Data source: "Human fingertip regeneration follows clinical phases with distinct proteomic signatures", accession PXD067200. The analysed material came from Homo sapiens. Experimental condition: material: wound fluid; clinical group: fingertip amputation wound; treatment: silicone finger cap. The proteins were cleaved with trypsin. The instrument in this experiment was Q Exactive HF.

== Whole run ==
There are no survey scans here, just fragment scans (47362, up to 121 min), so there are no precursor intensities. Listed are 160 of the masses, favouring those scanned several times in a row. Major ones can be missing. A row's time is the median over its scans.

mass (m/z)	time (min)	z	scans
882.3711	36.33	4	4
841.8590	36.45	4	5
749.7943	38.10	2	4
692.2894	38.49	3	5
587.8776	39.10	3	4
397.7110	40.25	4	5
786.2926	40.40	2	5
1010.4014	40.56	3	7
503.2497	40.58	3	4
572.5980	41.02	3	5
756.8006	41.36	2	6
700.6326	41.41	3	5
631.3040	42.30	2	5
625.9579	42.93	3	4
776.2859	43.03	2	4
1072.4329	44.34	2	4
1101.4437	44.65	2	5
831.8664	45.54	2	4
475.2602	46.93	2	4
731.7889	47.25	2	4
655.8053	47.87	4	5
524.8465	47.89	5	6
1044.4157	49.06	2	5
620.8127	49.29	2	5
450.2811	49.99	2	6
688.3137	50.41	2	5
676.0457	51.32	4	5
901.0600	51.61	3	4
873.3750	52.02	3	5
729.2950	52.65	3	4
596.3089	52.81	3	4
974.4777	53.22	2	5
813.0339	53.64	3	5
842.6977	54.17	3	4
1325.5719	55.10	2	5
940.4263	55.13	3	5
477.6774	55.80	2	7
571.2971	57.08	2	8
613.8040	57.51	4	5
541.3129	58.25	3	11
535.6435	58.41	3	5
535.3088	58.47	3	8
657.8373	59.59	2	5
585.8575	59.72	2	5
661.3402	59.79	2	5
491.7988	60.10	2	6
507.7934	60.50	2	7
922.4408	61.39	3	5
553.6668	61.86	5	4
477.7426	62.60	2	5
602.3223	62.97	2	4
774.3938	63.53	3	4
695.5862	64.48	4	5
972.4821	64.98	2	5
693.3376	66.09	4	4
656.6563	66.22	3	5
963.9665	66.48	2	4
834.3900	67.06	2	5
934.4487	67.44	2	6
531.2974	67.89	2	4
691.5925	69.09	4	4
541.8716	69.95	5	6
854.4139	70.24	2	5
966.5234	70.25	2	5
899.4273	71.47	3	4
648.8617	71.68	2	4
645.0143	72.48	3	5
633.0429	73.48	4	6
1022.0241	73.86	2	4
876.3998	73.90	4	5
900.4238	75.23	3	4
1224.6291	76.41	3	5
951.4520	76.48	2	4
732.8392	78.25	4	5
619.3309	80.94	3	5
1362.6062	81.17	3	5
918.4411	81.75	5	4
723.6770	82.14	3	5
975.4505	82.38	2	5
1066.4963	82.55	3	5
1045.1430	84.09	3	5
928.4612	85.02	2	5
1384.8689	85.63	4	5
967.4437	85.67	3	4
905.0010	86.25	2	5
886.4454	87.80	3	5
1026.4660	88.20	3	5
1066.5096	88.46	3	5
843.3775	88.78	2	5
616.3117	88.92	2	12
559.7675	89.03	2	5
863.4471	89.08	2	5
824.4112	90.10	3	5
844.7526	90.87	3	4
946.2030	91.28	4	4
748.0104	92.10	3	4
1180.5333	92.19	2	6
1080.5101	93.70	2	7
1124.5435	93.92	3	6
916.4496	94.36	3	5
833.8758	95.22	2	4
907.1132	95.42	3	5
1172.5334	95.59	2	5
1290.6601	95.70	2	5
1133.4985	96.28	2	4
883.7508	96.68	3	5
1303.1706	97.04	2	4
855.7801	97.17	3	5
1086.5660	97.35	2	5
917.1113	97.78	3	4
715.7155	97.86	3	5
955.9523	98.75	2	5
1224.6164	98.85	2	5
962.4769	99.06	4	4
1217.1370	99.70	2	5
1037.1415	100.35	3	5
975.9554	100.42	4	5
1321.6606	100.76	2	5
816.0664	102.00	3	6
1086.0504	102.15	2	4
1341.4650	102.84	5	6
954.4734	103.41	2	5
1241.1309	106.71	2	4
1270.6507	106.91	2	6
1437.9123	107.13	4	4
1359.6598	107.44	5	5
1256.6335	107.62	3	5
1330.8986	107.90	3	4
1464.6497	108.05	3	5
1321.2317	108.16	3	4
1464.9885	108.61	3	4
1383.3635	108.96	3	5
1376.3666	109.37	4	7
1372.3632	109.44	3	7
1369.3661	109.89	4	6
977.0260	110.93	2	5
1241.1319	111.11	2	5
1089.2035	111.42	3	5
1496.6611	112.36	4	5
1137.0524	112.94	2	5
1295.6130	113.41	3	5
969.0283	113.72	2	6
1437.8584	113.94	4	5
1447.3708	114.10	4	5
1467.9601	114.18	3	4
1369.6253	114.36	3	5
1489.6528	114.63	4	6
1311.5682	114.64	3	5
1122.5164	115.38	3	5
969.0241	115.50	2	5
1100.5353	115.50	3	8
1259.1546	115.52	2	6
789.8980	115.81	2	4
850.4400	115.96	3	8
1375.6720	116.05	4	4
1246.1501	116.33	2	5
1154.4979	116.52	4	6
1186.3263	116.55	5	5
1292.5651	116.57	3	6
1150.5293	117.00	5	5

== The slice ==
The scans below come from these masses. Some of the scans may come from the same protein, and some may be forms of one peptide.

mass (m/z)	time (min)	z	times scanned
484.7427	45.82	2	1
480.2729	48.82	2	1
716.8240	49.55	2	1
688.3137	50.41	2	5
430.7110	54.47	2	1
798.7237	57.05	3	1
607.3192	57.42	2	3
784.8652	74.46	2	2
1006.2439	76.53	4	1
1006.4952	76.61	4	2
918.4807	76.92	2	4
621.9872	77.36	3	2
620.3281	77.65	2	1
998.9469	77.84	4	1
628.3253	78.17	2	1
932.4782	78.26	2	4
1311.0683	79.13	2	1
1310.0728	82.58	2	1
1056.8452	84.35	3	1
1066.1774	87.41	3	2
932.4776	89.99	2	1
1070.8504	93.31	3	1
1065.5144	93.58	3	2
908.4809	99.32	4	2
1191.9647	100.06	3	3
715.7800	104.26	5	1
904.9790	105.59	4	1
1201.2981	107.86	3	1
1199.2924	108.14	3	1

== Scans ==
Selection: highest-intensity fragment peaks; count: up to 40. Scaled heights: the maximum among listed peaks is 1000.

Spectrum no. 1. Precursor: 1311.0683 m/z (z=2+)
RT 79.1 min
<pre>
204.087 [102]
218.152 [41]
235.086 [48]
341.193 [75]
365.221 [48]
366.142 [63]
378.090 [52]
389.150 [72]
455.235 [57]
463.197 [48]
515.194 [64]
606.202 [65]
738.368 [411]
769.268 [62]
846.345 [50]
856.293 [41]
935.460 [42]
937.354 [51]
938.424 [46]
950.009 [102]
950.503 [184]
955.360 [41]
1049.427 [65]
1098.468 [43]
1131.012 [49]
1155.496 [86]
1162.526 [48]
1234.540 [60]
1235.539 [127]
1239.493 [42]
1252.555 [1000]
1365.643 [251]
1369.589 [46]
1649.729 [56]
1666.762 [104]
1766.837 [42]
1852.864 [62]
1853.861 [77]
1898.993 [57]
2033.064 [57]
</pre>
Best candidate: DLC[+57.0215]GC[+57.0215]YSVSS[+27.9949]VLPGC[+57.0215]AEPWNHGK (possible); else DLC[+57.0215]GC[+57.0215]YSVS[+27.9949]SVLPGC[+57.0215]AEPWNHGK (possible)
These differ only in where the modification sits.
Peak annotations (best match): 341.19 (y3) | 378.09 (int(C[+57.0215]GC[+57.0215])) | 389.15 (b3) | 455.24 (y4) | 515.19 (int(PGC[+57.0215]AE)) | 606.20 (b5) | 738.37 (y6) | 769.27 (b6) | 856.29 (b7) | 937.35 (b8-H2O) | 955.36 (b8) | 1098.47 (y9) | 1155.50 (y10) | 1234.54 (y11-H2O) | 1235.54 (y11-NH3) | 1252.56 (y11) | 1365.64 (y12) | 1369.59 (b12) | 1649.73 (y15-NH3) | 1666.76 (y15) | 1852.86 (y17) | 1853.86 (y17 isotope)

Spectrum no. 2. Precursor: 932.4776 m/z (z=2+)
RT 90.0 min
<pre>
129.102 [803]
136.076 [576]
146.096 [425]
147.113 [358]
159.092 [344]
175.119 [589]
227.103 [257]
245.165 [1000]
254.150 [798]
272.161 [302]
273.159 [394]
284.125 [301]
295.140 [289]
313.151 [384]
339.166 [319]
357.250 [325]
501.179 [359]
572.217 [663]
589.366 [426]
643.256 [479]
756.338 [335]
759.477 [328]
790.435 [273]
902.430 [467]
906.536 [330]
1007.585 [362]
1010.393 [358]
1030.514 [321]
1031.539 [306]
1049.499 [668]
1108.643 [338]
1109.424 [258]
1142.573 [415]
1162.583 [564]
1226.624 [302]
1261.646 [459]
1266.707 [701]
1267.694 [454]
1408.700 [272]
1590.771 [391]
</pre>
Best candidate: [+27.9949]-QEPSQGTTTFAVTSILR (unlikely); else QEPS[+27.9949]QGTTTFAVTSILR (unlikely)
These differ only in where the modification sits.
Peak annotations (best match): 175.12 (y1) | 589.37 (y5) | 759.48 (y7) | 906.54 (y8) | 1007.59 (y9) | 1108.64 (y10) | 1266.71 (y12)

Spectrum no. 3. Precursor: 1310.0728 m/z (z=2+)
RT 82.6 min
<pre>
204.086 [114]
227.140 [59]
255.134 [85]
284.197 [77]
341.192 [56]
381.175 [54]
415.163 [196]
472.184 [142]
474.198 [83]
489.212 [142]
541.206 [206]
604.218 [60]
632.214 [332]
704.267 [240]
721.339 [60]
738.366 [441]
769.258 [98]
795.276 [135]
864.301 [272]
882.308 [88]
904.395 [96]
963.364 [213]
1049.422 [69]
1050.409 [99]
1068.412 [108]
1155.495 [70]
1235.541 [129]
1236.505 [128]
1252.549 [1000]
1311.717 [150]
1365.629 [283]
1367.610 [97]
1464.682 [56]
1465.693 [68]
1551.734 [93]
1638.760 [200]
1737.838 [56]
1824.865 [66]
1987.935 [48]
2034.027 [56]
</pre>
Best candidate: [+26.0157]-DLC[+57.0215]GC[+57.0215]YSVSSVLPGC[+57.0215]AEPWNHGK (probable)
Peak annotations: 227.14 (a2) | 255.13 (b2) | 341.19 (y3) | 415.16 (b3) | 472.18 (b4) | 604.22 (a5) | 632.21 (b5) | 721.34 (y6-NH3) | 738.37 (y6) | 795.28 (b6) | 864.30 (b7-H2O) | 882.31 (b7) | 963.36 (b8-H2O) | 1050.41 (b9-H2O) | 1068.41 (b9) | 1155.50 (y10) | 1236.51 (b11-H2O) | 1252.55 (y11) | 1365.63 (y12) | 1551.73 (y14) | 1638.76 (y15) | 1737.84 (y16) | 1824.87 (y17) | 1987.94 (y18)

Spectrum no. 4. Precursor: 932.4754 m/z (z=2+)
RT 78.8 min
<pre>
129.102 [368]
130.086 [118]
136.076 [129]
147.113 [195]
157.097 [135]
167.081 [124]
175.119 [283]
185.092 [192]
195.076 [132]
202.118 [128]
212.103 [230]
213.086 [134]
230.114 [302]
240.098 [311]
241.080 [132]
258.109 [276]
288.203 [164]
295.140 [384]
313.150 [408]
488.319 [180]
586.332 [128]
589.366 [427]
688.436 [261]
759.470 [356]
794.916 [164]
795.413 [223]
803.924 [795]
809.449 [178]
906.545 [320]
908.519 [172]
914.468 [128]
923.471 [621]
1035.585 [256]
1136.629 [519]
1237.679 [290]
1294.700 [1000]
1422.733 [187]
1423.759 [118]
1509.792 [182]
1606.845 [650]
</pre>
Best candidate: QEPSQGTTT[+27.9949]FAVTSILR (probable)
Peak annotations: 157.10 (int(PS-CO)) | 167.08 (int(PS-H2O)) | 175.12 (y1) | 185.09 (int(PS)) | 230.11 (a2) | 240.10 (b2-H2O) | 241.08 (b2-NH3) | 258.11 (b2) | 288.20 (y2) | 295.14 (int(PSQ-H2O)) | 313.15 (int(PSQ)) | 488.32 (y4) | 589.37 (y5) | 688.44 (y6) | 759.47 (y7) | 794.92 (y15-H2O^2+) | 795.41 (y15-NH3^2+) | 803.92 (y15^2+) | 906.55 (y8) | 923.47 (p-H2O^2+) | 1035.59 (y9) | 1136.63 (y10) | 1237.68 (y11) | 1294.70 (y12) | 1509.79 (y14) | 1606.85 (y15)

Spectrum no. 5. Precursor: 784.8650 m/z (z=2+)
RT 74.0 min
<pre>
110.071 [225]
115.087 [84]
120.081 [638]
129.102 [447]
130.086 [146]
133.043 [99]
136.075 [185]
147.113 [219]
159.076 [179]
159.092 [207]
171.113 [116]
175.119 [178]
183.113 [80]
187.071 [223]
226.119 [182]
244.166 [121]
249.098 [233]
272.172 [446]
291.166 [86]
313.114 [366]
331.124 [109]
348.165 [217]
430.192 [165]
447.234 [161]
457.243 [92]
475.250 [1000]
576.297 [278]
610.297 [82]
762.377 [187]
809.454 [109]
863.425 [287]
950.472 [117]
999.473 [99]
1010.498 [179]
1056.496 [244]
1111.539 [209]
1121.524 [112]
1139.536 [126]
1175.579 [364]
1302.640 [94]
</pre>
Best candidate: DASGVT[+27.9949]FTWTPSSGK (probable)
Peak annotations: 120.08 (immonium F) | 129.10 (y1-H2O) | 130.09 (y1-NH3) | 147.11 (y1) | 159.08 (a2) | 159.09 (immonium W) | 187.07 (b2) | 291.17 (y3) | 313.11 (b4-H2O) | 331.12 (b4) | 430.19 (b5) | 457.24 (y5-H2O) | 475.25 (y5) | 576.30 (y6) | 762.38 (y7) | 863.43 (y8) | 1010.50 (y9) | 1121.52 (y10-H2O) | 1139.54 (y10)

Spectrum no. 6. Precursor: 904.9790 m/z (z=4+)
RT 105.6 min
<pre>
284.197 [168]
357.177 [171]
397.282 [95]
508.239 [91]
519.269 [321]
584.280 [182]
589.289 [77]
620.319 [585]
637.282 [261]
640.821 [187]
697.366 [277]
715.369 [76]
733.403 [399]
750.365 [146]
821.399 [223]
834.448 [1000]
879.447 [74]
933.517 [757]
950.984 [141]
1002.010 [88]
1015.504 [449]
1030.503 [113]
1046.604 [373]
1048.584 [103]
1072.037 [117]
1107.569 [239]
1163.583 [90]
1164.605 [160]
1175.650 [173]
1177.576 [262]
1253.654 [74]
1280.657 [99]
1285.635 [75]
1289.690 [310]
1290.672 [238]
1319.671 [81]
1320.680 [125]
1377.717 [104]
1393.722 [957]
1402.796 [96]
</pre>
Best candidate: unassigned

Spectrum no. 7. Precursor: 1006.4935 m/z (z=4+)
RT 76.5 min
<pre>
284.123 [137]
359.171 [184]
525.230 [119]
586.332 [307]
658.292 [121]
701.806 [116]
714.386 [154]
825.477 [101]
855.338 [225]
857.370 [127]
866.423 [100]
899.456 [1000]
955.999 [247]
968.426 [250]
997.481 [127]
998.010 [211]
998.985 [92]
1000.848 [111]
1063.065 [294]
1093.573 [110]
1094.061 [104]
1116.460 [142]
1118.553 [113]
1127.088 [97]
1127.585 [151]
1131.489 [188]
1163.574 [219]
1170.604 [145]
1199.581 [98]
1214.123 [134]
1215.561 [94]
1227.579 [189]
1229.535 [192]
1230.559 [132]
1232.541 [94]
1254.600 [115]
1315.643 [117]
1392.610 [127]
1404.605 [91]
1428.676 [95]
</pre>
Best candidate: no peptide assigned

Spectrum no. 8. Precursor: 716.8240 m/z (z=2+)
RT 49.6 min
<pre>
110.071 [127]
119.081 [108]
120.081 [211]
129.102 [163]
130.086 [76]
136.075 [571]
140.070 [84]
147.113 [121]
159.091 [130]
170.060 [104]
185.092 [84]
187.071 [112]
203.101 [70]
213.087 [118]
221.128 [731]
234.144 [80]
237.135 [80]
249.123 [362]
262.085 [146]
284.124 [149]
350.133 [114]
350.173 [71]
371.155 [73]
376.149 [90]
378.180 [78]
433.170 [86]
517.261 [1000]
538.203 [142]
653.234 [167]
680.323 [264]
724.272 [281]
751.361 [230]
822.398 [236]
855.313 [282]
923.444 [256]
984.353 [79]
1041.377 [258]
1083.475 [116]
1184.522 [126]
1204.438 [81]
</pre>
Best candidate: TFTC[+57.0215]TAAYPE[+57.0215]SK (likely)
Peak annotations: 120.08 (immonium F) | 129.10 (y1-H2O) | 130.09 (y1-NH3) | 136.08 (immonium Y) | 147.11 (y1) | 221.13 (a2) | 234.14 (y2) | 249.12 (b2) | 262.09 (int(TC[+57.0215])) | 284.12 (int(PE[+57.0215])) | 350.17 (b3) | 371.16 (int(PE[+57.0215]S)) | 517.26 (y4) | 680.32 (y5) | 751.36 (y6) | 822.40 (y7) | 923.44 (y8) | 1083.48 (y9) | 1184.52 (y10)

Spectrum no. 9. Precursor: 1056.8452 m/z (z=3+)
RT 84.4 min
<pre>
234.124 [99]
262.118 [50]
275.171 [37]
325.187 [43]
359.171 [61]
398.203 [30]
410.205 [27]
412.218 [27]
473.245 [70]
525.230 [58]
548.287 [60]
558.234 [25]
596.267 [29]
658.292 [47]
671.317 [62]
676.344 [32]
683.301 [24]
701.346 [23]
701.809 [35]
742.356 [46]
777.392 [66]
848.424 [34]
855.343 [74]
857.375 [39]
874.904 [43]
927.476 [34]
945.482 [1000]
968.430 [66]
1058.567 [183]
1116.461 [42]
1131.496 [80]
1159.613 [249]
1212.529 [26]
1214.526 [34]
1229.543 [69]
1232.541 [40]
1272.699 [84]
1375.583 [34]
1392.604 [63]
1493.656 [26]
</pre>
Best candidate: NFPPSQDASGDLYTTSSQLTLPATQC[+57.0215]LAGK (confident)
Peak annotations: 234.12 (a2) | 262.12 (b2) | 275.17 (y3) | 359.17 (b3) | 398.20 (int(PATQ)) | 410.21 (int(PPSQ)) | 473.25 (y9^2+) | 525.23 (int(PPSQD)) | 548.29 (y5) | 558.23 (int(PATQC[+57.0215])) | 596.27 (int(PPSQDA)) | 671.32 (b6) | 676.34 (y6) | 777.39 (y7) | 848.42 (y8) | 857.38 (b8) | 927.48 (y9-H2O) | 945.48 (y9) | 1058.57 (y10) | 1116.46 (b11) | 1159.61 (y11) | 1229.54 (b12) | 1272.70 (y12) | 1375.58 (b13-NH3) | 1392.60 (b13) | 1493.66 (b14)

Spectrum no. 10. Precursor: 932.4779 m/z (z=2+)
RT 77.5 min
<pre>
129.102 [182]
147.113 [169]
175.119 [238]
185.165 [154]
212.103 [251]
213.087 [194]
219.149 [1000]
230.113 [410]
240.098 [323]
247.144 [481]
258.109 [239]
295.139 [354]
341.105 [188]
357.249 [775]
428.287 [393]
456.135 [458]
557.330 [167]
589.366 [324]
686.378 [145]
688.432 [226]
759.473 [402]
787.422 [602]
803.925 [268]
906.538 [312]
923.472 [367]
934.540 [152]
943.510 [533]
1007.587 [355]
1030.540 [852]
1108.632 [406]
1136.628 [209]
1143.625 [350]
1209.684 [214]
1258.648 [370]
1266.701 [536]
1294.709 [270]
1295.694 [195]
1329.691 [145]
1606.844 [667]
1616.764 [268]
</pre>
Same precursor as scan 4. A modification may sit on another residue here, which would move the fragments between the two sites. Shared peaks include scan 4's b2, y1, y5, y6, y7, y8, y15 and y15^2+.
Best candidate: QEPS[+27.9949]QGTTTFAVTSILR (probable)
Peak annotations: 175.12 (y1) | 230.11 (a2) | 240.10 (b2-H2O) | 258.11 (b2) | 589.37 (y5) | 688.43 (y6) | 759.47 (y7) | 803.93 (y15^2+) | 906.54 (y8) | 923.47 (p-H2O^2+) | 1007.59 (y9) | 1108.63 (y10) | 1209.68 (y11) | 1266.70 (y12) | 1606.84 (y15)

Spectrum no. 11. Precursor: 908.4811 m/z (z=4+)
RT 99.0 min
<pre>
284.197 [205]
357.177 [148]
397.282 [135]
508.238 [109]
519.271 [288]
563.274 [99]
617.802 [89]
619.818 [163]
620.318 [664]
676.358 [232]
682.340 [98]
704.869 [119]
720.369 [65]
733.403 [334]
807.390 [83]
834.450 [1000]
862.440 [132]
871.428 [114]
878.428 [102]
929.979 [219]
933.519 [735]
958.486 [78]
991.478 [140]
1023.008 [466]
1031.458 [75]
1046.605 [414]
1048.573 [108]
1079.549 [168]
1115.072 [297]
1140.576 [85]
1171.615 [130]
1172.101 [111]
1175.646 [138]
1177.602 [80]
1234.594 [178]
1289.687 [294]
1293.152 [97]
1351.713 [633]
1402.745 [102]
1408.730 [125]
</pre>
Best candidate: SGNTFRPEVHLLPPPSEE[+57.0215]LALNELVTLTC[+57.0215]LAR (unlikely); else SGNTFRPEVHLLPPPSE[+57.0215]ELALNELVTLTC[+57.0215]LAR (unlikely)
These differ only in where the modification sits.
Peak annotations (best match): 357.18 (int(LNE)) | 508.24 (int(PPPSE)) | 519.27 (y4) | 563.27 (b10^2+) | 619.82 (b11^2+) | 620.32 (y5) | 676.36 (b12^2+) | 682.34 (b18^3+) | 733.40 (y6) | 834.45 (y7) | 862.44 (b23^3+) | 929.98 (b17^2+) | 933.52 (y8) | 1023.01 (b18^2+) | 1046.61 (y9) | 1079.55 (b19^2+) | 1115.07 (b20^2+) | 1171.62 (b21^2+) | 1175.65 (y10) | 1289.69 (y11) | 1293.15 (b23^2+) | 1351.71 (b12)

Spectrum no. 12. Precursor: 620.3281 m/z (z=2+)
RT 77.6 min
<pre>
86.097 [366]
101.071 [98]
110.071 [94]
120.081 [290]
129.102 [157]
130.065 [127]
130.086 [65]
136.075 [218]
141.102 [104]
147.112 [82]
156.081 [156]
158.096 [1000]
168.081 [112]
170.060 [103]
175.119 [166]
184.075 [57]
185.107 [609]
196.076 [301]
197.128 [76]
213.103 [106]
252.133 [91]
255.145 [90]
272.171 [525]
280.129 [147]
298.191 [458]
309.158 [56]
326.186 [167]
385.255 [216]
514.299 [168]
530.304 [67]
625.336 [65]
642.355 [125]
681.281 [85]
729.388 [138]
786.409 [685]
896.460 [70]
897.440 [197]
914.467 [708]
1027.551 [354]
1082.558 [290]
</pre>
Best candidate: [+26.0157]-WLQGSQELPR (likely)
Peak annotations: 86.10 (immonium L/I) | 101.07 (immonium Q) | 175.12 (y1) | 185.11 (a1) | 213.10 (b1) | 255.15 (y2-NH3) | 272.17 (y2) | 298.19 (a2) | 326.19 (b2) | 385.26 (y3) | 514.30 (y4) | 625.34 (y5-NH3) | 642.36 (y5) | 729.39 (y6) | 786.41 (y7) | 896.46 (y8-H2O) | 897.44 (y8-NH3) | 914.47 (y8) | 1027.55 (y9)

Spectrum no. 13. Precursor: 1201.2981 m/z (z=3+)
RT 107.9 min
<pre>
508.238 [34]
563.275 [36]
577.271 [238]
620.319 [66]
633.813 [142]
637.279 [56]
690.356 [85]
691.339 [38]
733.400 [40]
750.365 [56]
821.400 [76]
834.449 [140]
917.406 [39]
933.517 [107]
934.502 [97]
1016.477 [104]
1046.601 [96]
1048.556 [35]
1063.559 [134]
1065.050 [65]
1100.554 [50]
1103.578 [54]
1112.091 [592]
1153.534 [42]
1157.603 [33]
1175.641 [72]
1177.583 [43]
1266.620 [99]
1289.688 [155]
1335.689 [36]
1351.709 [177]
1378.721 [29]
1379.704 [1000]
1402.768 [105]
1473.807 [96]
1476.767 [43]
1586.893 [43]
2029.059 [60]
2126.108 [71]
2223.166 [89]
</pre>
Best candidate: S[+27.9949]GNTFRPEVHLLPPPSEELALNELVTLTC[+57.0215]LAR (possible); else SGNT[+27.9949]FRPEVHLLPPPSEELALNELVTLTC[+57.0215]LAR (unlikely); else [+27.9949]-SGNTFRPEVHLLPPPSEELALNELVTLTC[+57.0215]LAR (unlikely)
These differ only in where the modification sits.
Peak annotations (best match): 508.24 (int(PPPSE)) | 577.27 (b10^2+) | 620.32 (y5) | 633.81 (b11^2+) | 637.28 (int(PPPSEE)) | 690.36 (b12^2+) | 733.40 (y6) | 834.45 (y7) | 917.41 (b8) | 933.52 (y8) | 1016.48 (b9) | 1046.60 (y9) | 1063.56 (y19^2+) | 1100.55 (b20^2+) | 1103.58 (y20-NH3^2+) | 1112.09 (y20^2+) | 1153.53 (b10) | 1175.64 (y10) | 1266.62 (b11) | 1289.69 (y11) | 1351.71 (a12) | 1379.70 (b12) | 1402.77 (y12) | 1473.81 (y13) | 1476.77 (b13) | 1586.89 (y14) | 2029.06 (y18) | 2126.11 (y19) | 2223.17 (y20)

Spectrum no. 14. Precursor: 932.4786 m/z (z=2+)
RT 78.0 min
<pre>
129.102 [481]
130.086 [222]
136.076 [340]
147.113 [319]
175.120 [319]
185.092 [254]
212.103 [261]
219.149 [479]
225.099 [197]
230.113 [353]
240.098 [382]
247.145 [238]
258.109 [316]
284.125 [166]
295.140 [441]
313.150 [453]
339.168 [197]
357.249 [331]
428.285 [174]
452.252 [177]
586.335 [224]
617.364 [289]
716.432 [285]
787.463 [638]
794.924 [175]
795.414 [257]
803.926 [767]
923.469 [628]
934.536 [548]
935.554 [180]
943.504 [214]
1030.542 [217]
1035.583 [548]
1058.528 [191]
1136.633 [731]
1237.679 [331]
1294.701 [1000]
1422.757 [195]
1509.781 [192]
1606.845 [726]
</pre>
The same precursor as scan 10. A modification may sit on another residue here, which would move the fragments between the two sites. Shared peaks include that scan's b2, y1, y15 and y15^2+.
Best candidate: QEPSQGTTTFAVTS[+27.9949]ILR (possible); else QEPSQGTTTFAVT[+27.9949]SILR (unlikely)
These differ only in where the modification sits.
Peak annotations (best match): 175.12 (y1) | 185.09 (int(PS)) | 230.11 (a2) | 240.10 (b2-H2O) | 258.11 (b2) | 295.14 (int(PSQ-H2O)) | 313.15 (int(PSQ)) | 617.36 (y5) | 716.43 (y6) | 787.46 (y7) | 794.92 (y15-H2O^2+) | 795.41 (y15-NH3^2+) | 803.93 (y15^2+) | 923.47 (p-H2O^2+) | 934.54 (y8) | 1035.58 (y9) | 1136.63 (y10) | 1237.68 (y11) | 1294.70 (y12) | 1422.76 (y13) | 1509.78 (y14) | 1606.85 (y15)

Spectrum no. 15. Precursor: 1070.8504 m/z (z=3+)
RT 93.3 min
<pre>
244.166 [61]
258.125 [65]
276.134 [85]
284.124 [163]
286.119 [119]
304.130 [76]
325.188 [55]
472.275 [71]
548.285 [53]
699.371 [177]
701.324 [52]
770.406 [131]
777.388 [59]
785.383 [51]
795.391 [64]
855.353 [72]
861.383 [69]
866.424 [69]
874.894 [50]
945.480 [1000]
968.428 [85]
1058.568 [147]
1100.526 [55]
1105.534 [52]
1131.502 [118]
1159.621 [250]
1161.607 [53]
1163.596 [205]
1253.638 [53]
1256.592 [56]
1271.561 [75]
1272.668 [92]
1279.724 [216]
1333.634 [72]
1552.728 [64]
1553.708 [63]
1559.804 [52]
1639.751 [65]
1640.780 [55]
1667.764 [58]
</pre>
Best candidate: [+42.0106]-NFPPSQDASGDLYTTSSQLTLPATQC[+57.0215]LAGK (unlikely)
Peak annotations: 276.13 (a2) | 286.12 (b2-H2O) | 304.13 (b2) | 548.29 (y5) | 777.39 (y7) | 945.48 (y9) | 968.43 (b9-H2O) | 1058.57 (y10) | 1159.62 (y11) | 1271.56 (b12)

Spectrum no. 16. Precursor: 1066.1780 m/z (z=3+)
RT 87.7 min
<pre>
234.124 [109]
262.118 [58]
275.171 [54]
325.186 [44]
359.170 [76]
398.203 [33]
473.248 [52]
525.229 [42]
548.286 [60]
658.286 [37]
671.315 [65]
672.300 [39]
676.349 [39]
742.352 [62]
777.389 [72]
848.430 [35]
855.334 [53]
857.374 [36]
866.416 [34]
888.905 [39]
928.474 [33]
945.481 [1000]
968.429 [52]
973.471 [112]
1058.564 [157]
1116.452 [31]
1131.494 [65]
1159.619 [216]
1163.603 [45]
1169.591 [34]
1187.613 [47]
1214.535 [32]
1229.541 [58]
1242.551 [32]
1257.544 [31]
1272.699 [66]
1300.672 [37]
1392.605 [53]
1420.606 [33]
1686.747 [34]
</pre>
Best candidate: unknown

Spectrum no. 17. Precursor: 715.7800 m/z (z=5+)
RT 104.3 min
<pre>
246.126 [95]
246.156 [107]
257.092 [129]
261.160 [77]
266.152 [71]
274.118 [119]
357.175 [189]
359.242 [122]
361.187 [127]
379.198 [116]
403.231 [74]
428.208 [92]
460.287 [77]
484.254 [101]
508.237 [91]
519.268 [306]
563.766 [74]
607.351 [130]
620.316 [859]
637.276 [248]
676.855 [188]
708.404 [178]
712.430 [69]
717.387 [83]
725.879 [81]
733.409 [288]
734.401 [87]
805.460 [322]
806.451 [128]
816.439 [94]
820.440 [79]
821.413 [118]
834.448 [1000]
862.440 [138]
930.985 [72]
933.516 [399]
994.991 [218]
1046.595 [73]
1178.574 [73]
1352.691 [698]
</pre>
Best candidate: SGN[+0.9840]TFRPEVHLLPPPSEELALNELVTLTC[+57.0215]LAR (likely); else SGNTFR[+0.9840]PEVHLLPPPSEELALNELVTLTC[+57.0215]LAR (unlikely)
These differ only in where the modification sits.
Peak annotations (best match): 246.16 (y2) | 357.18 (int(LNE)) | 359.24 (y3) | 379.20 (int(PPPS)) | 508.24 (int(PPPSE)) | 519.27 (y4) | 563.77 (b10^2+) | 620.32 (y5) | 676.86 (b12^2+) | 733.41 (y6) | 816.44 (y7-H2O) | 834.45 (y7) | 933.52 (y8) | 994.99 (b18^2+) | 1046.60 (y9) | 1352.69 (b12)

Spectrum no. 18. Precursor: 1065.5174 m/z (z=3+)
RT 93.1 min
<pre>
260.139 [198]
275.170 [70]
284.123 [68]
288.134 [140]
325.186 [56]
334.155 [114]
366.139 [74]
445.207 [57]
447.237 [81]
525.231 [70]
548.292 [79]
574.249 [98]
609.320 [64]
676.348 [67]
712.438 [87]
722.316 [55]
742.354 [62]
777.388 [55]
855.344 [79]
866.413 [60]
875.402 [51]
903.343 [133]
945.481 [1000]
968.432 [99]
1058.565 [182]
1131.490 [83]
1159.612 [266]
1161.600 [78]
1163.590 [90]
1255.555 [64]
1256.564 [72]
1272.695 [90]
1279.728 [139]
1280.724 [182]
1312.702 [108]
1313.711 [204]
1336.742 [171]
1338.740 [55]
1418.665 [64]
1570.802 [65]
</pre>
Best candidate: [+26.0157]-NFPPSQDASGDLYTTSSQLTLPATQC[+57.0215]LAGK (unlikely)
Peak annotations: 260.14 (a2) | 275.17 (y3) | 288.13 (b2) | 525.23 (int(PPSQD)) | 676.35 (y6) | 777.39 (y7) | 945.48 (y9) | 1058.57 (y10) | 1159.61 (y11) | 1255.56 (b12) | 1256.56 (b12 isotope) | 1272.70 (y12)

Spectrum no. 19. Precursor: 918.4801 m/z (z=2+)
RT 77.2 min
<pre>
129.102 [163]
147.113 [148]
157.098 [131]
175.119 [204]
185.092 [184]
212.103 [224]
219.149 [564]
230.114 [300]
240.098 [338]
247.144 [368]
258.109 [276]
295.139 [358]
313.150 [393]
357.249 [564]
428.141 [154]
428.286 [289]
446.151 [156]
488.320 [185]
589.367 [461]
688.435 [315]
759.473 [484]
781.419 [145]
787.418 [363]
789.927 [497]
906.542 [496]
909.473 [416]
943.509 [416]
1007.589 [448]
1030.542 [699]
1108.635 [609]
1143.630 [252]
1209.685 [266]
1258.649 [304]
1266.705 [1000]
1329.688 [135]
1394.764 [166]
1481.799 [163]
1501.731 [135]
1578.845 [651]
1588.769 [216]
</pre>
Relative to scan 4, the neutral mass is about 27.99 Da lighter. Recurring here: scan 4's b2, y1, y4, y5, y6, y7 and y8. Shifted by that mass: scan 4's y9 to 1007.59, y10 to 1108.64, y11 to 1209.69, y12 to 1266.71, y14 to 1481.80.
Best candidate: QEPSQGTTTFAVTSILR (confident)
Peak annotations: 157.10 (int(PS-CO)) | 175.12 (y1) | 185.09 (int(PS)) | 230.11 (a2) | 240.10 (b2-H2O) | 258.11 (b2) | 295.14 (int(PSQ-H2O)) | 313.15 (int(PSQ)) | 488.32 (y4) | 589.37 (y5) | 688.44 (y6) | 759.47 (y7) | 781.42 (y15-NH3^2+) | 789.93 (y15^2+) | 906.54 (y8) | 909.47 (p-H2O^2+) | 1007.59 (y9) | 1108.64 (y10) | 1209.69 (y11) | 1266.71 (y12) | 1394.76 (y13) | 1481.80 (y14) | 1578.85 (y15)

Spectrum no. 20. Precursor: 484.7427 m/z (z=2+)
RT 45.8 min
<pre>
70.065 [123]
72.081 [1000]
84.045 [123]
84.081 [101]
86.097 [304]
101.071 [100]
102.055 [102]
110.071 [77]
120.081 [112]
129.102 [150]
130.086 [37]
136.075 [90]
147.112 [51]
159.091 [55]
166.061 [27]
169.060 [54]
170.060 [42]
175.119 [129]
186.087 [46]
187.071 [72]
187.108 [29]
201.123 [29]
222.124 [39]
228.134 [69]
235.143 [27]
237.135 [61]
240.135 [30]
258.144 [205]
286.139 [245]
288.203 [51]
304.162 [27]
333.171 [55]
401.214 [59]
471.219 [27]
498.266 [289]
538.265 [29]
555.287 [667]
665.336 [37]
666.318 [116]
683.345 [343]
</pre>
Best candidate: [+27.9949]-SAVQGPPER (possible); else S[+27.9949]AVQGPPER (unlikely)
These differ only in where the modification sits.
Peak annotations (best match): 70.07 (immonium P) | 72.08 (immonium V) | 84.05 (immonium E-H2O) | 101.07 (immonium Q) | 102.06 (immonium E) | 169.06 (b2-H2O) | 175.12 (y1) | 186.09 (int(QG)) | 187.07 (b2) | 228.13 (int(VQ)) | 258.14 (a3) | 286.14 (b3) | 304.16 (y2) | 333.17 (y6-H2O^2+) | 401.21 (y3) | 471.22 (b5) | 498.27 (y4) | 538.27 (y5-NH3) | 555.29 (y5) | 666.32 (y6-NH3) | 683.35 (y6)

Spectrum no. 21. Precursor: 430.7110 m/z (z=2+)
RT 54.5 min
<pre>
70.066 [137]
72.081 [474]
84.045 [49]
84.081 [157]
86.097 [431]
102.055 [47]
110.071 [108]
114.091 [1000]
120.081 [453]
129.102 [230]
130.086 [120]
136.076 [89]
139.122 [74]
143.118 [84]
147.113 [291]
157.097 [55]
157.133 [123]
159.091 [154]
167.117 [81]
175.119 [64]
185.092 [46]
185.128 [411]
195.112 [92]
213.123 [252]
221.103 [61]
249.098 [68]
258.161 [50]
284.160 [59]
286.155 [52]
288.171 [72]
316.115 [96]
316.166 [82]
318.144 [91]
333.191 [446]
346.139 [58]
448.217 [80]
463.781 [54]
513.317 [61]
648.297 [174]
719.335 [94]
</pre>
Best candidate: [+42.0106]-VAAEDWK (probable)
Peak annotations: 72.08 (immonium V) | 84.05 (immonium E-H2O) | 84.08 (immonium K-NH3) | 102.06 (immonium E) | 114.09 (a1) | 129.10 (y1-H2O) | 130.09 (y1-NH3) | 147.11 (y1) | 159.09 (immonium W) | 185.13 (a2) | 195.11 (b2-H2O) | 213.12 (b2) | 284.16 (b3) | 316.12 (int(AED)) | 316.17 (y2-NH3) | 333.19 (y2) | 448.22 (y3) | 648.30 (y5) | 719.34 (y6)

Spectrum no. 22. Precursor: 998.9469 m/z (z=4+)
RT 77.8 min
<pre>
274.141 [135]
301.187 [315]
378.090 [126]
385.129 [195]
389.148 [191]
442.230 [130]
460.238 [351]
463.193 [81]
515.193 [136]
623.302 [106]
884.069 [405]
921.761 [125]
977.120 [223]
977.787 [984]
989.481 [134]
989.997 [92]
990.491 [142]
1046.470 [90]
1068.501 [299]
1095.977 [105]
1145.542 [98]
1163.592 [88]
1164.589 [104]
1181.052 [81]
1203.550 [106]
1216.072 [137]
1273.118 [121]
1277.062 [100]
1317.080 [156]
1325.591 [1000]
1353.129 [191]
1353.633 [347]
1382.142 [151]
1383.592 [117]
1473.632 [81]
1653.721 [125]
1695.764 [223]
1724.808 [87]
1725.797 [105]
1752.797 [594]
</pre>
Best candidate: no confident match

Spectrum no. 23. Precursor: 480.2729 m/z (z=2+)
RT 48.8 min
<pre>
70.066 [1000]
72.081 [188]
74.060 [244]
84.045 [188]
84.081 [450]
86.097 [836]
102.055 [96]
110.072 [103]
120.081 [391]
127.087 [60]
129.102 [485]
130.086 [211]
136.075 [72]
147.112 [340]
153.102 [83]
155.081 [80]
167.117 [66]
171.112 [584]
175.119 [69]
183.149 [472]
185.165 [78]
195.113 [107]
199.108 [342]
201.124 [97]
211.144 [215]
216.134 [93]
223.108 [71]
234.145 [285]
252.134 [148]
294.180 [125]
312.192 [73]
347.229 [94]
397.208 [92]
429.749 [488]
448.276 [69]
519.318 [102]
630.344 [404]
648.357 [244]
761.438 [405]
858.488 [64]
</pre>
Best candidate: TPLT[+27.9949]ATLSK (probable)
Peak annotations: 70.07 (immonium P) | 74.06 (a1) | 84.08 (immonium K-NH3) | 86.10 (immonium L/I) | 129.10 (y1-H2O) | 130.09 (y1-NH3) | 147.11 (y1) | 171.11 (a2) | 183.15 (int(PL-CO)) | 199.11 (b2) | 201.12 (int(LS)) | 211.14 (int(PL)) | 216.13 (y2-H2O) | 234.15 (y2) | 294.18 (b3-H2O) | 312.19 (b3) | 347.23 (y3) | 429.75 (y8^2+) | 448.28 (y4) | 519.32 (y5) | 630.34 (y6-H2O) | 648.36 (y6) | 761.44 (y7) | 858.49 (y8)

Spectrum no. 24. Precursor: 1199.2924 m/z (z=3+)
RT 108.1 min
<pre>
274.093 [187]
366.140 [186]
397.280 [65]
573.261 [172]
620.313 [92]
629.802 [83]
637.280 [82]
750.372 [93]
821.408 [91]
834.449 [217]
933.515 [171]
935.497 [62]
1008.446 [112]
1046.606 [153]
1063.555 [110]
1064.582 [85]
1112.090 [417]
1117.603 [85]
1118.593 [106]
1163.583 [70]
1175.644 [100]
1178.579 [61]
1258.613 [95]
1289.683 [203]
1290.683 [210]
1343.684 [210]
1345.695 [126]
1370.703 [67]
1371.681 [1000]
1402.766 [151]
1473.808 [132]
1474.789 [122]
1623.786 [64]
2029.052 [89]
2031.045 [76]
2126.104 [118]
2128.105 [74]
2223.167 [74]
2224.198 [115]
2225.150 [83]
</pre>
Best candidate: SGNTFRPEVHLLPPPSEELALNELVTLTC[+57.0215]LAR with a sodium ion in place of a proton (+21.982 Da) (unlocalised) (possible)
Peak annotations: 620.31 (y5) | 637.28 (int(PPPSEE)) | 834.45 (y7) | 933.52 (y8) | 1046.61 (y9) | 1063.56 (y19^2+) | 1112.09 (y20^2+) | 1175.64 (y10) | 1289.68 (y11) | 1290.68 (y11 isotope) | 1402.77 (y12) | 1473.81 (y13) | 2029.05 (y18) | 2126.10 (y19) | 2223.17 (y20)

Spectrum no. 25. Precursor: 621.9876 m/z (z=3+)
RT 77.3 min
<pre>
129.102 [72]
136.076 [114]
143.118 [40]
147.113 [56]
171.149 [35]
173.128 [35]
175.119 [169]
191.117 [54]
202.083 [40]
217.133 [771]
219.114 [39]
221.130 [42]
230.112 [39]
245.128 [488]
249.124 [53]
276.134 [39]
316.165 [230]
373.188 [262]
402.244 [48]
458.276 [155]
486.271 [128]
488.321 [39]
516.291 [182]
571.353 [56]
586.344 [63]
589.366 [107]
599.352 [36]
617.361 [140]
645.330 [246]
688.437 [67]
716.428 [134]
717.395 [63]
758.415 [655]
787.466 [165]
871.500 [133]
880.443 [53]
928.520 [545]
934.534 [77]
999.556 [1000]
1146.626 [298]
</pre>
Best candidate: QEPSQGTTTFAVT[+27.9949]SILR (unlikely)
Peak annotations: 175.12 (y1) | 230.11 (a2) | 488.32 (y4) | 599.35 (y5-H2O) | 617.36 (y5) | 716.43 (y6) | 787.47 (y7) | 934.53 (y8)

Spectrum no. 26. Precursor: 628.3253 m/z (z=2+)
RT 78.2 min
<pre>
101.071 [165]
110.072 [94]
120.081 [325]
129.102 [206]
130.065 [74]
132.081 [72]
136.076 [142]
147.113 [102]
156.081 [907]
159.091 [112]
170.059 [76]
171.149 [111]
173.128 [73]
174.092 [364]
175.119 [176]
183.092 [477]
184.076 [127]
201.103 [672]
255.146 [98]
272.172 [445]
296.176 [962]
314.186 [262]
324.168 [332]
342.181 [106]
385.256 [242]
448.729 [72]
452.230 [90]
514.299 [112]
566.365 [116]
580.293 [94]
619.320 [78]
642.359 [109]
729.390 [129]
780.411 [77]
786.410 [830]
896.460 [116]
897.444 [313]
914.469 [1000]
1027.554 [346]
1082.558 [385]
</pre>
Best candidate: [+42.0106]-WLQGSQELPR (probable)
Peak annotations: 101.07 (immonium Q) | 159.09 (immonium W) | 175.12 (y1) | 201.10 (a1) | 255.15 (y2-NH3) | 272.17 (y2) | 314.19 (a2) | 324.17 (b2-H2O) | 342.18 (b2) | 385.26 (y3) | 448.73 (y8-H2O^2+) | 452.23 (b3-H2O) | 514.30 (y4) | 619.32 (p-H2O^2+) | 642.36 (y5) | 729.39 (y6) | 786.41 (y7) | 896.46 (y8-H2O) | 897.44 (y8-NH3) | 914.47 (y8) | 1027.55 (y9)

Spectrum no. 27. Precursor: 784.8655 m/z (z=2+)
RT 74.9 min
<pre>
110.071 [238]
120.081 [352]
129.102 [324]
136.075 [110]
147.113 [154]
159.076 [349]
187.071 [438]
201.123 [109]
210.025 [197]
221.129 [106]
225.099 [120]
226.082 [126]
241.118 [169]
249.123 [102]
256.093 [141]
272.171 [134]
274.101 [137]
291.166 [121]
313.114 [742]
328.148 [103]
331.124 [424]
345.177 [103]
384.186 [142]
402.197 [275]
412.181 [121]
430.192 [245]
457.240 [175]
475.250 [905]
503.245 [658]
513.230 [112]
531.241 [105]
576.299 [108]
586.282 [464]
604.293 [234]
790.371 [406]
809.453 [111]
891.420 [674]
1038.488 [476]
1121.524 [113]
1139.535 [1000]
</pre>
Same precursor as scan 5. A modification may sit on another residue here, which would move the fragments between the two sites. The peaks in common include scan 5's b2, b4, b5, y1, y3, y5 and y10.
Best candidate: DASGVTFTWT[+27.9949]PSSGK (likely); else DASGVTFTWTPS[+27.9949]SGK (unlikely)
These differ only in where the modification sits.
Peak annotations (best match): 120.08 (immonium F) | 129.10 (y1-H2O) | 147.11 (y1) | 159.08 (a2) | 187.07 (b2) | 201.12 (int(VT)) | 221.13 (int(TF-CO)) | 249.12 (int(TF)) | 256.09 (b3-H2O) | 274.10 (b3) | 291.17 (y3) | 313.11 (b4-H2O) | 331.12 (b4) | 345.18 (int(SGVT)) | 402.20 (a5) | 412.18 (b5-H2O) | 430.19 (b5) | 457.24 (y5-H2O) | 475.25 (y5) | 503.25 (a6) | 513.23 (b6-H2O) | 531.24 (b6) | 586.28 (y6-H2O) | 604.29 (y6) | 790.37 (y7) | 891.42 (y8) | 1038.49 (y9) | 1121.52 (y10-H2O) | 1139.54 (y10)

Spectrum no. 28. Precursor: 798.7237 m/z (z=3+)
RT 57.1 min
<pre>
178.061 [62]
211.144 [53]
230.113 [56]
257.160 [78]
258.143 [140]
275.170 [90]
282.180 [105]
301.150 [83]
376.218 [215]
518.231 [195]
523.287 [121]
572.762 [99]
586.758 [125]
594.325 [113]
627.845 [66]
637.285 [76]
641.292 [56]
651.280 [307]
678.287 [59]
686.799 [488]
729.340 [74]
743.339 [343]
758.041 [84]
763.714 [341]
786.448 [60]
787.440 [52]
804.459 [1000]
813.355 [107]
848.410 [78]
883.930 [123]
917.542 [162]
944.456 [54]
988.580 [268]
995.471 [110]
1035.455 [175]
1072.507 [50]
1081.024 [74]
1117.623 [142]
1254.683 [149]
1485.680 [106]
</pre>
Best candidate: [+57.0215]-KGDTFSC[+57.0215]MVGHEALPLAFTQK (possible); else KGDTFSC[+57.0215]M[+57.0215]VGHEALPLAFTQK (unlikely); else K[+57.0215]GDTFSC[+57.0215]MVGHEALPLAFTQK (unlikely)
These differ only in where the modification sits.
Peak annotations (best match): 211.14 (int(LP)) | 230.11 (b4^2+) | 257.16 (y2-H2O) | 258.14 (y2-NH3) | 275.17 (y2) | 282.18 (int(ALP)) | 376.22 (y3) | 523.29 (y4) | 594.33 (y5) | 627.85 (y11^2+) | 786.45 (y7-H2O) | 787.44 (y7-NH3) | 804.46 (y7) | 917.54 (y8) | 988.58 (y9) | 1117.62 (y10) | 1254.68 (y11)

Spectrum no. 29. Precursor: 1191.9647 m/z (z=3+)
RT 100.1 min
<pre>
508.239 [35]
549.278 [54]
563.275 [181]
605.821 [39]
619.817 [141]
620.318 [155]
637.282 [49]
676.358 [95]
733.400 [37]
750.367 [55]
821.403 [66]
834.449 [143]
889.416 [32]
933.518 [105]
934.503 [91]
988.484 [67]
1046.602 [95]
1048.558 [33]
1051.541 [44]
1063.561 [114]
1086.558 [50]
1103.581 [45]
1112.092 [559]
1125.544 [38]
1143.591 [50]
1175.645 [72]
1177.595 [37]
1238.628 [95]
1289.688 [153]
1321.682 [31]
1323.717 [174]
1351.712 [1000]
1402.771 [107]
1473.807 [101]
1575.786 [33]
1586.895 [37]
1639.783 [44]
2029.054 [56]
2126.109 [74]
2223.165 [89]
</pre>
Best candidate: SGNTFRPEVHLLPPPSEELALNELVTLTC[+57.0215]LAR (confident)
Peak annotations: 508.24 (int(PPPSE)) | 563.28 (b10^2+) | 619.82 (b11^2+) | 620.32 (y5) | 637.28 (int(PPPSEE)) | 676.36 (b12^2+) | 733.40 (y6) | 834.45 (y7) | 889.42 (b8) | 933.52 (y8) | 988.48 (b9) | 1046.60 (y9) | 1063.56 (y19^2+) | 1086.56 (b20^2+) | 1103.58 (y20-NH3^2+) | 1112.09 (y20^2+) | 1125.54 (b10) | 1175.65 (y10) | 1238.63 (b11) | 1289.69 (y11) | 1323.72 (a12) | 1351.71 (b12) | 1402.77 (y12) | 1473.81 (y13) | 1586.90 (y14) | 2029.05 (y18) | 2126.11 (y19) | 2223.17 (y20)

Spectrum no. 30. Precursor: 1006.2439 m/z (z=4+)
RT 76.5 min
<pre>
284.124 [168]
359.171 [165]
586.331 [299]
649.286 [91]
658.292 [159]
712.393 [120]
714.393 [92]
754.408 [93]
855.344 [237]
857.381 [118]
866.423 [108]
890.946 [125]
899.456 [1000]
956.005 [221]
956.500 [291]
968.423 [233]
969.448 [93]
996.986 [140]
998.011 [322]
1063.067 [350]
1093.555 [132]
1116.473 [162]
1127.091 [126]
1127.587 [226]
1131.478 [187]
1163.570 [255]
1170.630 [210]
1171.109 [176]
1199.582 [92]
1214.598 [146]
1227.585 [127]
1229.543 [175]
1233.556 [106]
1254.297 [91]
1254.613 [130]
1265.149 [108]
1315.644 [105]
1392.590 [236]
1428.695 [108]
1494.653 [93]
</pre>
Best candidate: NFPPSQDASGDLYTTSSQLTLPATQC[+57.0215]LAGK[+42.0106]SVTC[+57.0215]HVK (unlikely); else NFPPSQDASGDLYTTSSQLTLPATQC[+57.0215]LAGKSVTC[+57.0215]HVK[+42.0106] (unlikely)
These differ only in where the modification sits.
Peak annotations (best match): 359.17 (b3) | 857.38 (b8) | 890.95 (y16-H2O^2+) | 956.50 (y17^2+) | 998.01 (y18-H2O^2+) | 1116.47 (b11) | 1127.59 (y20^2+) | 1171.11 (y21^2+) | 1214.60 (y22^2+) | 1229.54 (b12) | 1254.30 (y35^3+) | 1265.15 (y23^2+) | 1315.64 (y24^2+) | 1392.59 (b13)

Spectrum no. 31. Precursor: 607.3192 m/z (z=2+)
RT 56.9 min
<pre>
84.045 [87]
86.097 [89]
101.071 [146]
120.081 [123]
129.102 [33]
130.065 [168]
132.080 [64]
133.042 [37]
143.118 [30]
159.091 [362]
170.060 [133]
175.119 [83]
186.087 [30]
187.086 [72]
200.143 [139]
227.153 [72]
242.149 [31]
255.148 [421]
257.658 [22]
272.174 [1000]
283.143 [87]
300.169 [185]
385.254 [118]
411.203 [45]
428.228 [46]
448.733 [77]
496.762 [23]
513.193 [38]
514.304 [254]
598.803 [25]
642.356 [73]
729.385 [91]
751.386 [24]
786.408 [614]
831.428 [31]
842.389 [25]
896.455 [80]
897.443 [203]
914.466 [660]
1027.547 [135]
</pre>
Compared with scan 26, the neutral mass is about 42.01 Da lighter. Recurring here: scan 26's y1, y2, y3, y5, y6, y7, y8 and y9. Shifted by that mass: scan 26's b2 to 300.17.
Best candidate: WLQGSQELPR (confident)
Peak annotations: 84.05 (immonium E-H2O) | 86.10 (immonium L/I) | 101.07 (immonium Q) | 159.09 (immonium W) | 175.12 (y1) | 186.09 (int(QG)) | 242.15 (int(LQ)) | 272.17 (y2) | 300.17 (b2) | 385.25 (y3) | 411.20 (b3-NH3) | 428.23 (b3) | 448.73 (y8-H2O^2+) | 598.80 (p-NH3^2+) | 642.36 (y5) | 729.39 (y6) | 786.41 (y7) | 896.46 (y8-H2O) | 897.44 (y8-NH3) | 914.47 (y8) | 1027.55 (y9)

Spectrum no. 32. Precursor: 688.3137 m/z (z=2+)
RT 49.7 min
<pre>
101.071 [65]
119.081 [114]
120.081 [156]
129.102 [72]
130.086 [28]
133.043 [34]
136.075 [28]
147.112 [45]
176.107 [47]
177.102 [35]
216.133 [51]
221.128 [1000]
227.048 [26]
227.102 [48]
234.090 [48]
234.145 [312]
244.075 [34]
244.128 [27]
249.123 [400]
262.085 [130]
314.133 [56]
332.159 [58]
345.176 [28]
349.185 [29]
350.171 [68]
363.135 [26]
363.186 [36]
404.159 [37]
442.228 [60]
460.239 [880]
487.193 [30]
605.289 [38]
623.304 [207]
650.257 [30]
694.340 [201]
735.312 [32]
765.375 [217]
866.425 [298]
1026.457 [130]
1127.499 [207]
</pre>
Best candidate: TFTC[+57.0215]TAAYPESK (confident)
Peak annotations: 120.08 (immonium F) | 129.10 (y1-H2O) | 130.09 (y1-NH3) | 133.04 (immonium C(cam)) | 136.08 (immonium Y) | 147.11 (y1) | 216.13 (y2-H2O) | 221.13 (a2) | 227.10 (int(PE)) | 234.09 (int(TC[+57.0215]-CO)) | 234.15 (y2) | 244.08 (int(TC[+57.0215]-H2O)) | 244.13 (int(TAA)) | 249.12 (b2) | 262.09 (int(TC[+57.0215])) | 314.13 (int(PES)) | 332.16 (b3-H2O) | 345.18 (y3-H2O) | 350.17 (b3) | 363.14 (int(TC[+57.0215]T)) | 363.19 (y3) | 404.16 (int(C[+57.0215]TAA)) | 442.23 (y4-H2O) | 460.24 (y4) | 605.29 (y5-H2O) | 623.30 (y5) | 694.34 (y6) | 735.31 (b7-H2O) | 765.38 (y7) | 866.43 (y8) | 1026.46 (y9) | 1127.50 (y10)

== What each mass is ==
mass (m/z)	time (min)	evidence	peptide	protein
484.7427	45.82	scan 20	[+27.9949]-SAVQGPPER (site uncertain)	IGHA1 (or a close relative)
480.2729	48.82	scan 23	TPLT[+27.9949]ATLSK	IGHA1
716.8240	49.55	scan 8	TFTC[+57.0215]TAAYPE[+57.0215]SK (uncertain)	IGHA1, if the peptide is right
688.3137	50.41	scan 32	TFTC[+57.0215]TAAYPESK	IGHA1
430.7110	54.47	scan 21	[+42.0106]-VAAEDWK	IGHA1 (or a close relative)
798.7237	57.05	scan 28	[+57.0215]-KGDTFSC[+57.0215]MVGHEALPLAFTQK (only a guess)	IGHA1, if the peptide is right
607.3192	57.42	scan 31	WLQGSQELPR	IGHA1 (or a close relative)
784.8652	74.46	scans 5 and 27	DASGVT[+27.9949]FTWTPSSGK	IGHA1
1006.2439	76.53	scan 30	NFPPSQDASGDLYTTSSQLTLPATQC[+57.0215]LAGK[+42.0106]SVTC[+57.0215]HVK (only a guess)	IGHA1, if the peptide is right
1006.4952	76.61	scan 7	unassigned	-
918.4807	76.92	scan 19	QEPSQGTTTFAVTSILR	IGHA1
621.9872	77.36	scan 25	QEPSQGTTTFAVT[+27.9949]SILR (only a guess)	IGHA1, if the peptide is right
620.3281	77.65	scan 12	[+26.0157]-WLQGSQELPR (uncertain)	IGHA1 (or a close relative), if the peptide is right
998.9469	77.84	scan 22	unassigned	-
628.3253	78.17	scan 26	[+42.0106]-WLQGSQELPR	IGHA1 (or a close relative)
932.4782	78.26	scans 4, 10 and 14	QEPSQGTTT[+27.9949]FAVTSILR	IGHA1
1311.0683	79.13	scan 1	DLC[+57.0215]GC[+57.0215]YSVSS[+27.9949]VLPGC[+57.0215]AEPWNHGK (site uncertain)	IGHA1
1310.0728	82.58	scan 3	[+26.0157]-DLC[+57.0215]GC[+57.0215]YSVSSVLPGC[+57.0215]AEPWNHGK	IGHA1
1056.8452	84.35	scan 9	NFPPSQDASGDLYTTSSQLTLPATQC[+57.0215]LAGK	IGHA1
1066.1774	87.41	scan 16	unassigned	-
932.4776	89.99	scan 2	[+27.9949]-QEPSQGTTTFAVTSILR (only a guess)	IGHA1, if the peptide is right
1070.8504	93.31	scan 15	[+42.0106]-NFPPSQDASGDLYTTSSQLTLPATQC[+57.0215]LAGK (only a guess)	IGHA1, if the peptide is right
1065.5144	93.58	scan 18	[+26.0157]-NFPPSQDASGDLYTTSSQLTLPATQC[+57.0215]LAGK (only a guess)	IGHA1, if the peptide is right
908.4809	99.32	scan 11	SGNTFRPEVHLLPPPSEE[+57.0215]LALNELVTLTC[+57.0215]LAR (only a guess)	IGHA1 (or a close relative), if the peptide is right
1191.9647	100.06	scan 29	SGNTFRPEVHLLPPPSEELALNELVTLTC[+57.0215]LAR	IGHA1 (or a close relative)
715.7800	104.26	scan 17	SGN[+0.9840]TFRPEVHLLPPPSEELALNELVTLTC[+57.0215]LAR (uncertain)	IGHA1 (or a close relative), if the peptide is right
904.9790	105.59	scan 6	unassigned	-
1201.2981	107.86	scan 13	S[+27.9949]GNTFRPEVHLLPPPSEELALNELVTLTC[+57.0215]LAR (site uncertain)	IGHA1 (or a close relative)
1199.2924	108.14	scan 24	SGNTFRPEVHLLPPPSEELALNELVTLTC[+57.0215]LAR + a sodium ion in place of a proton (+21.982 Da) (site open) (only a guess)	IGHA1 (or a close relative), if the peptide is right

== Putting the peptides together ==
- Scans 1, 3, 4, 5, 9, 10, 13, 14, 19, 20, 21, 23, 26, 27, 29, 31 and 32: 10 peptides of Immunoglobulin heavy constant alpha 1 (IGHA1, P01876). These scans cover residues 52-81, 154-253, 264-273 and 283-306 of its 398 residues. 4 of the peptides could also come from a close relative. Scans 2, 8, 11, 12, 15, 17, 18, 24, 25, 28 and 30 may belong here too.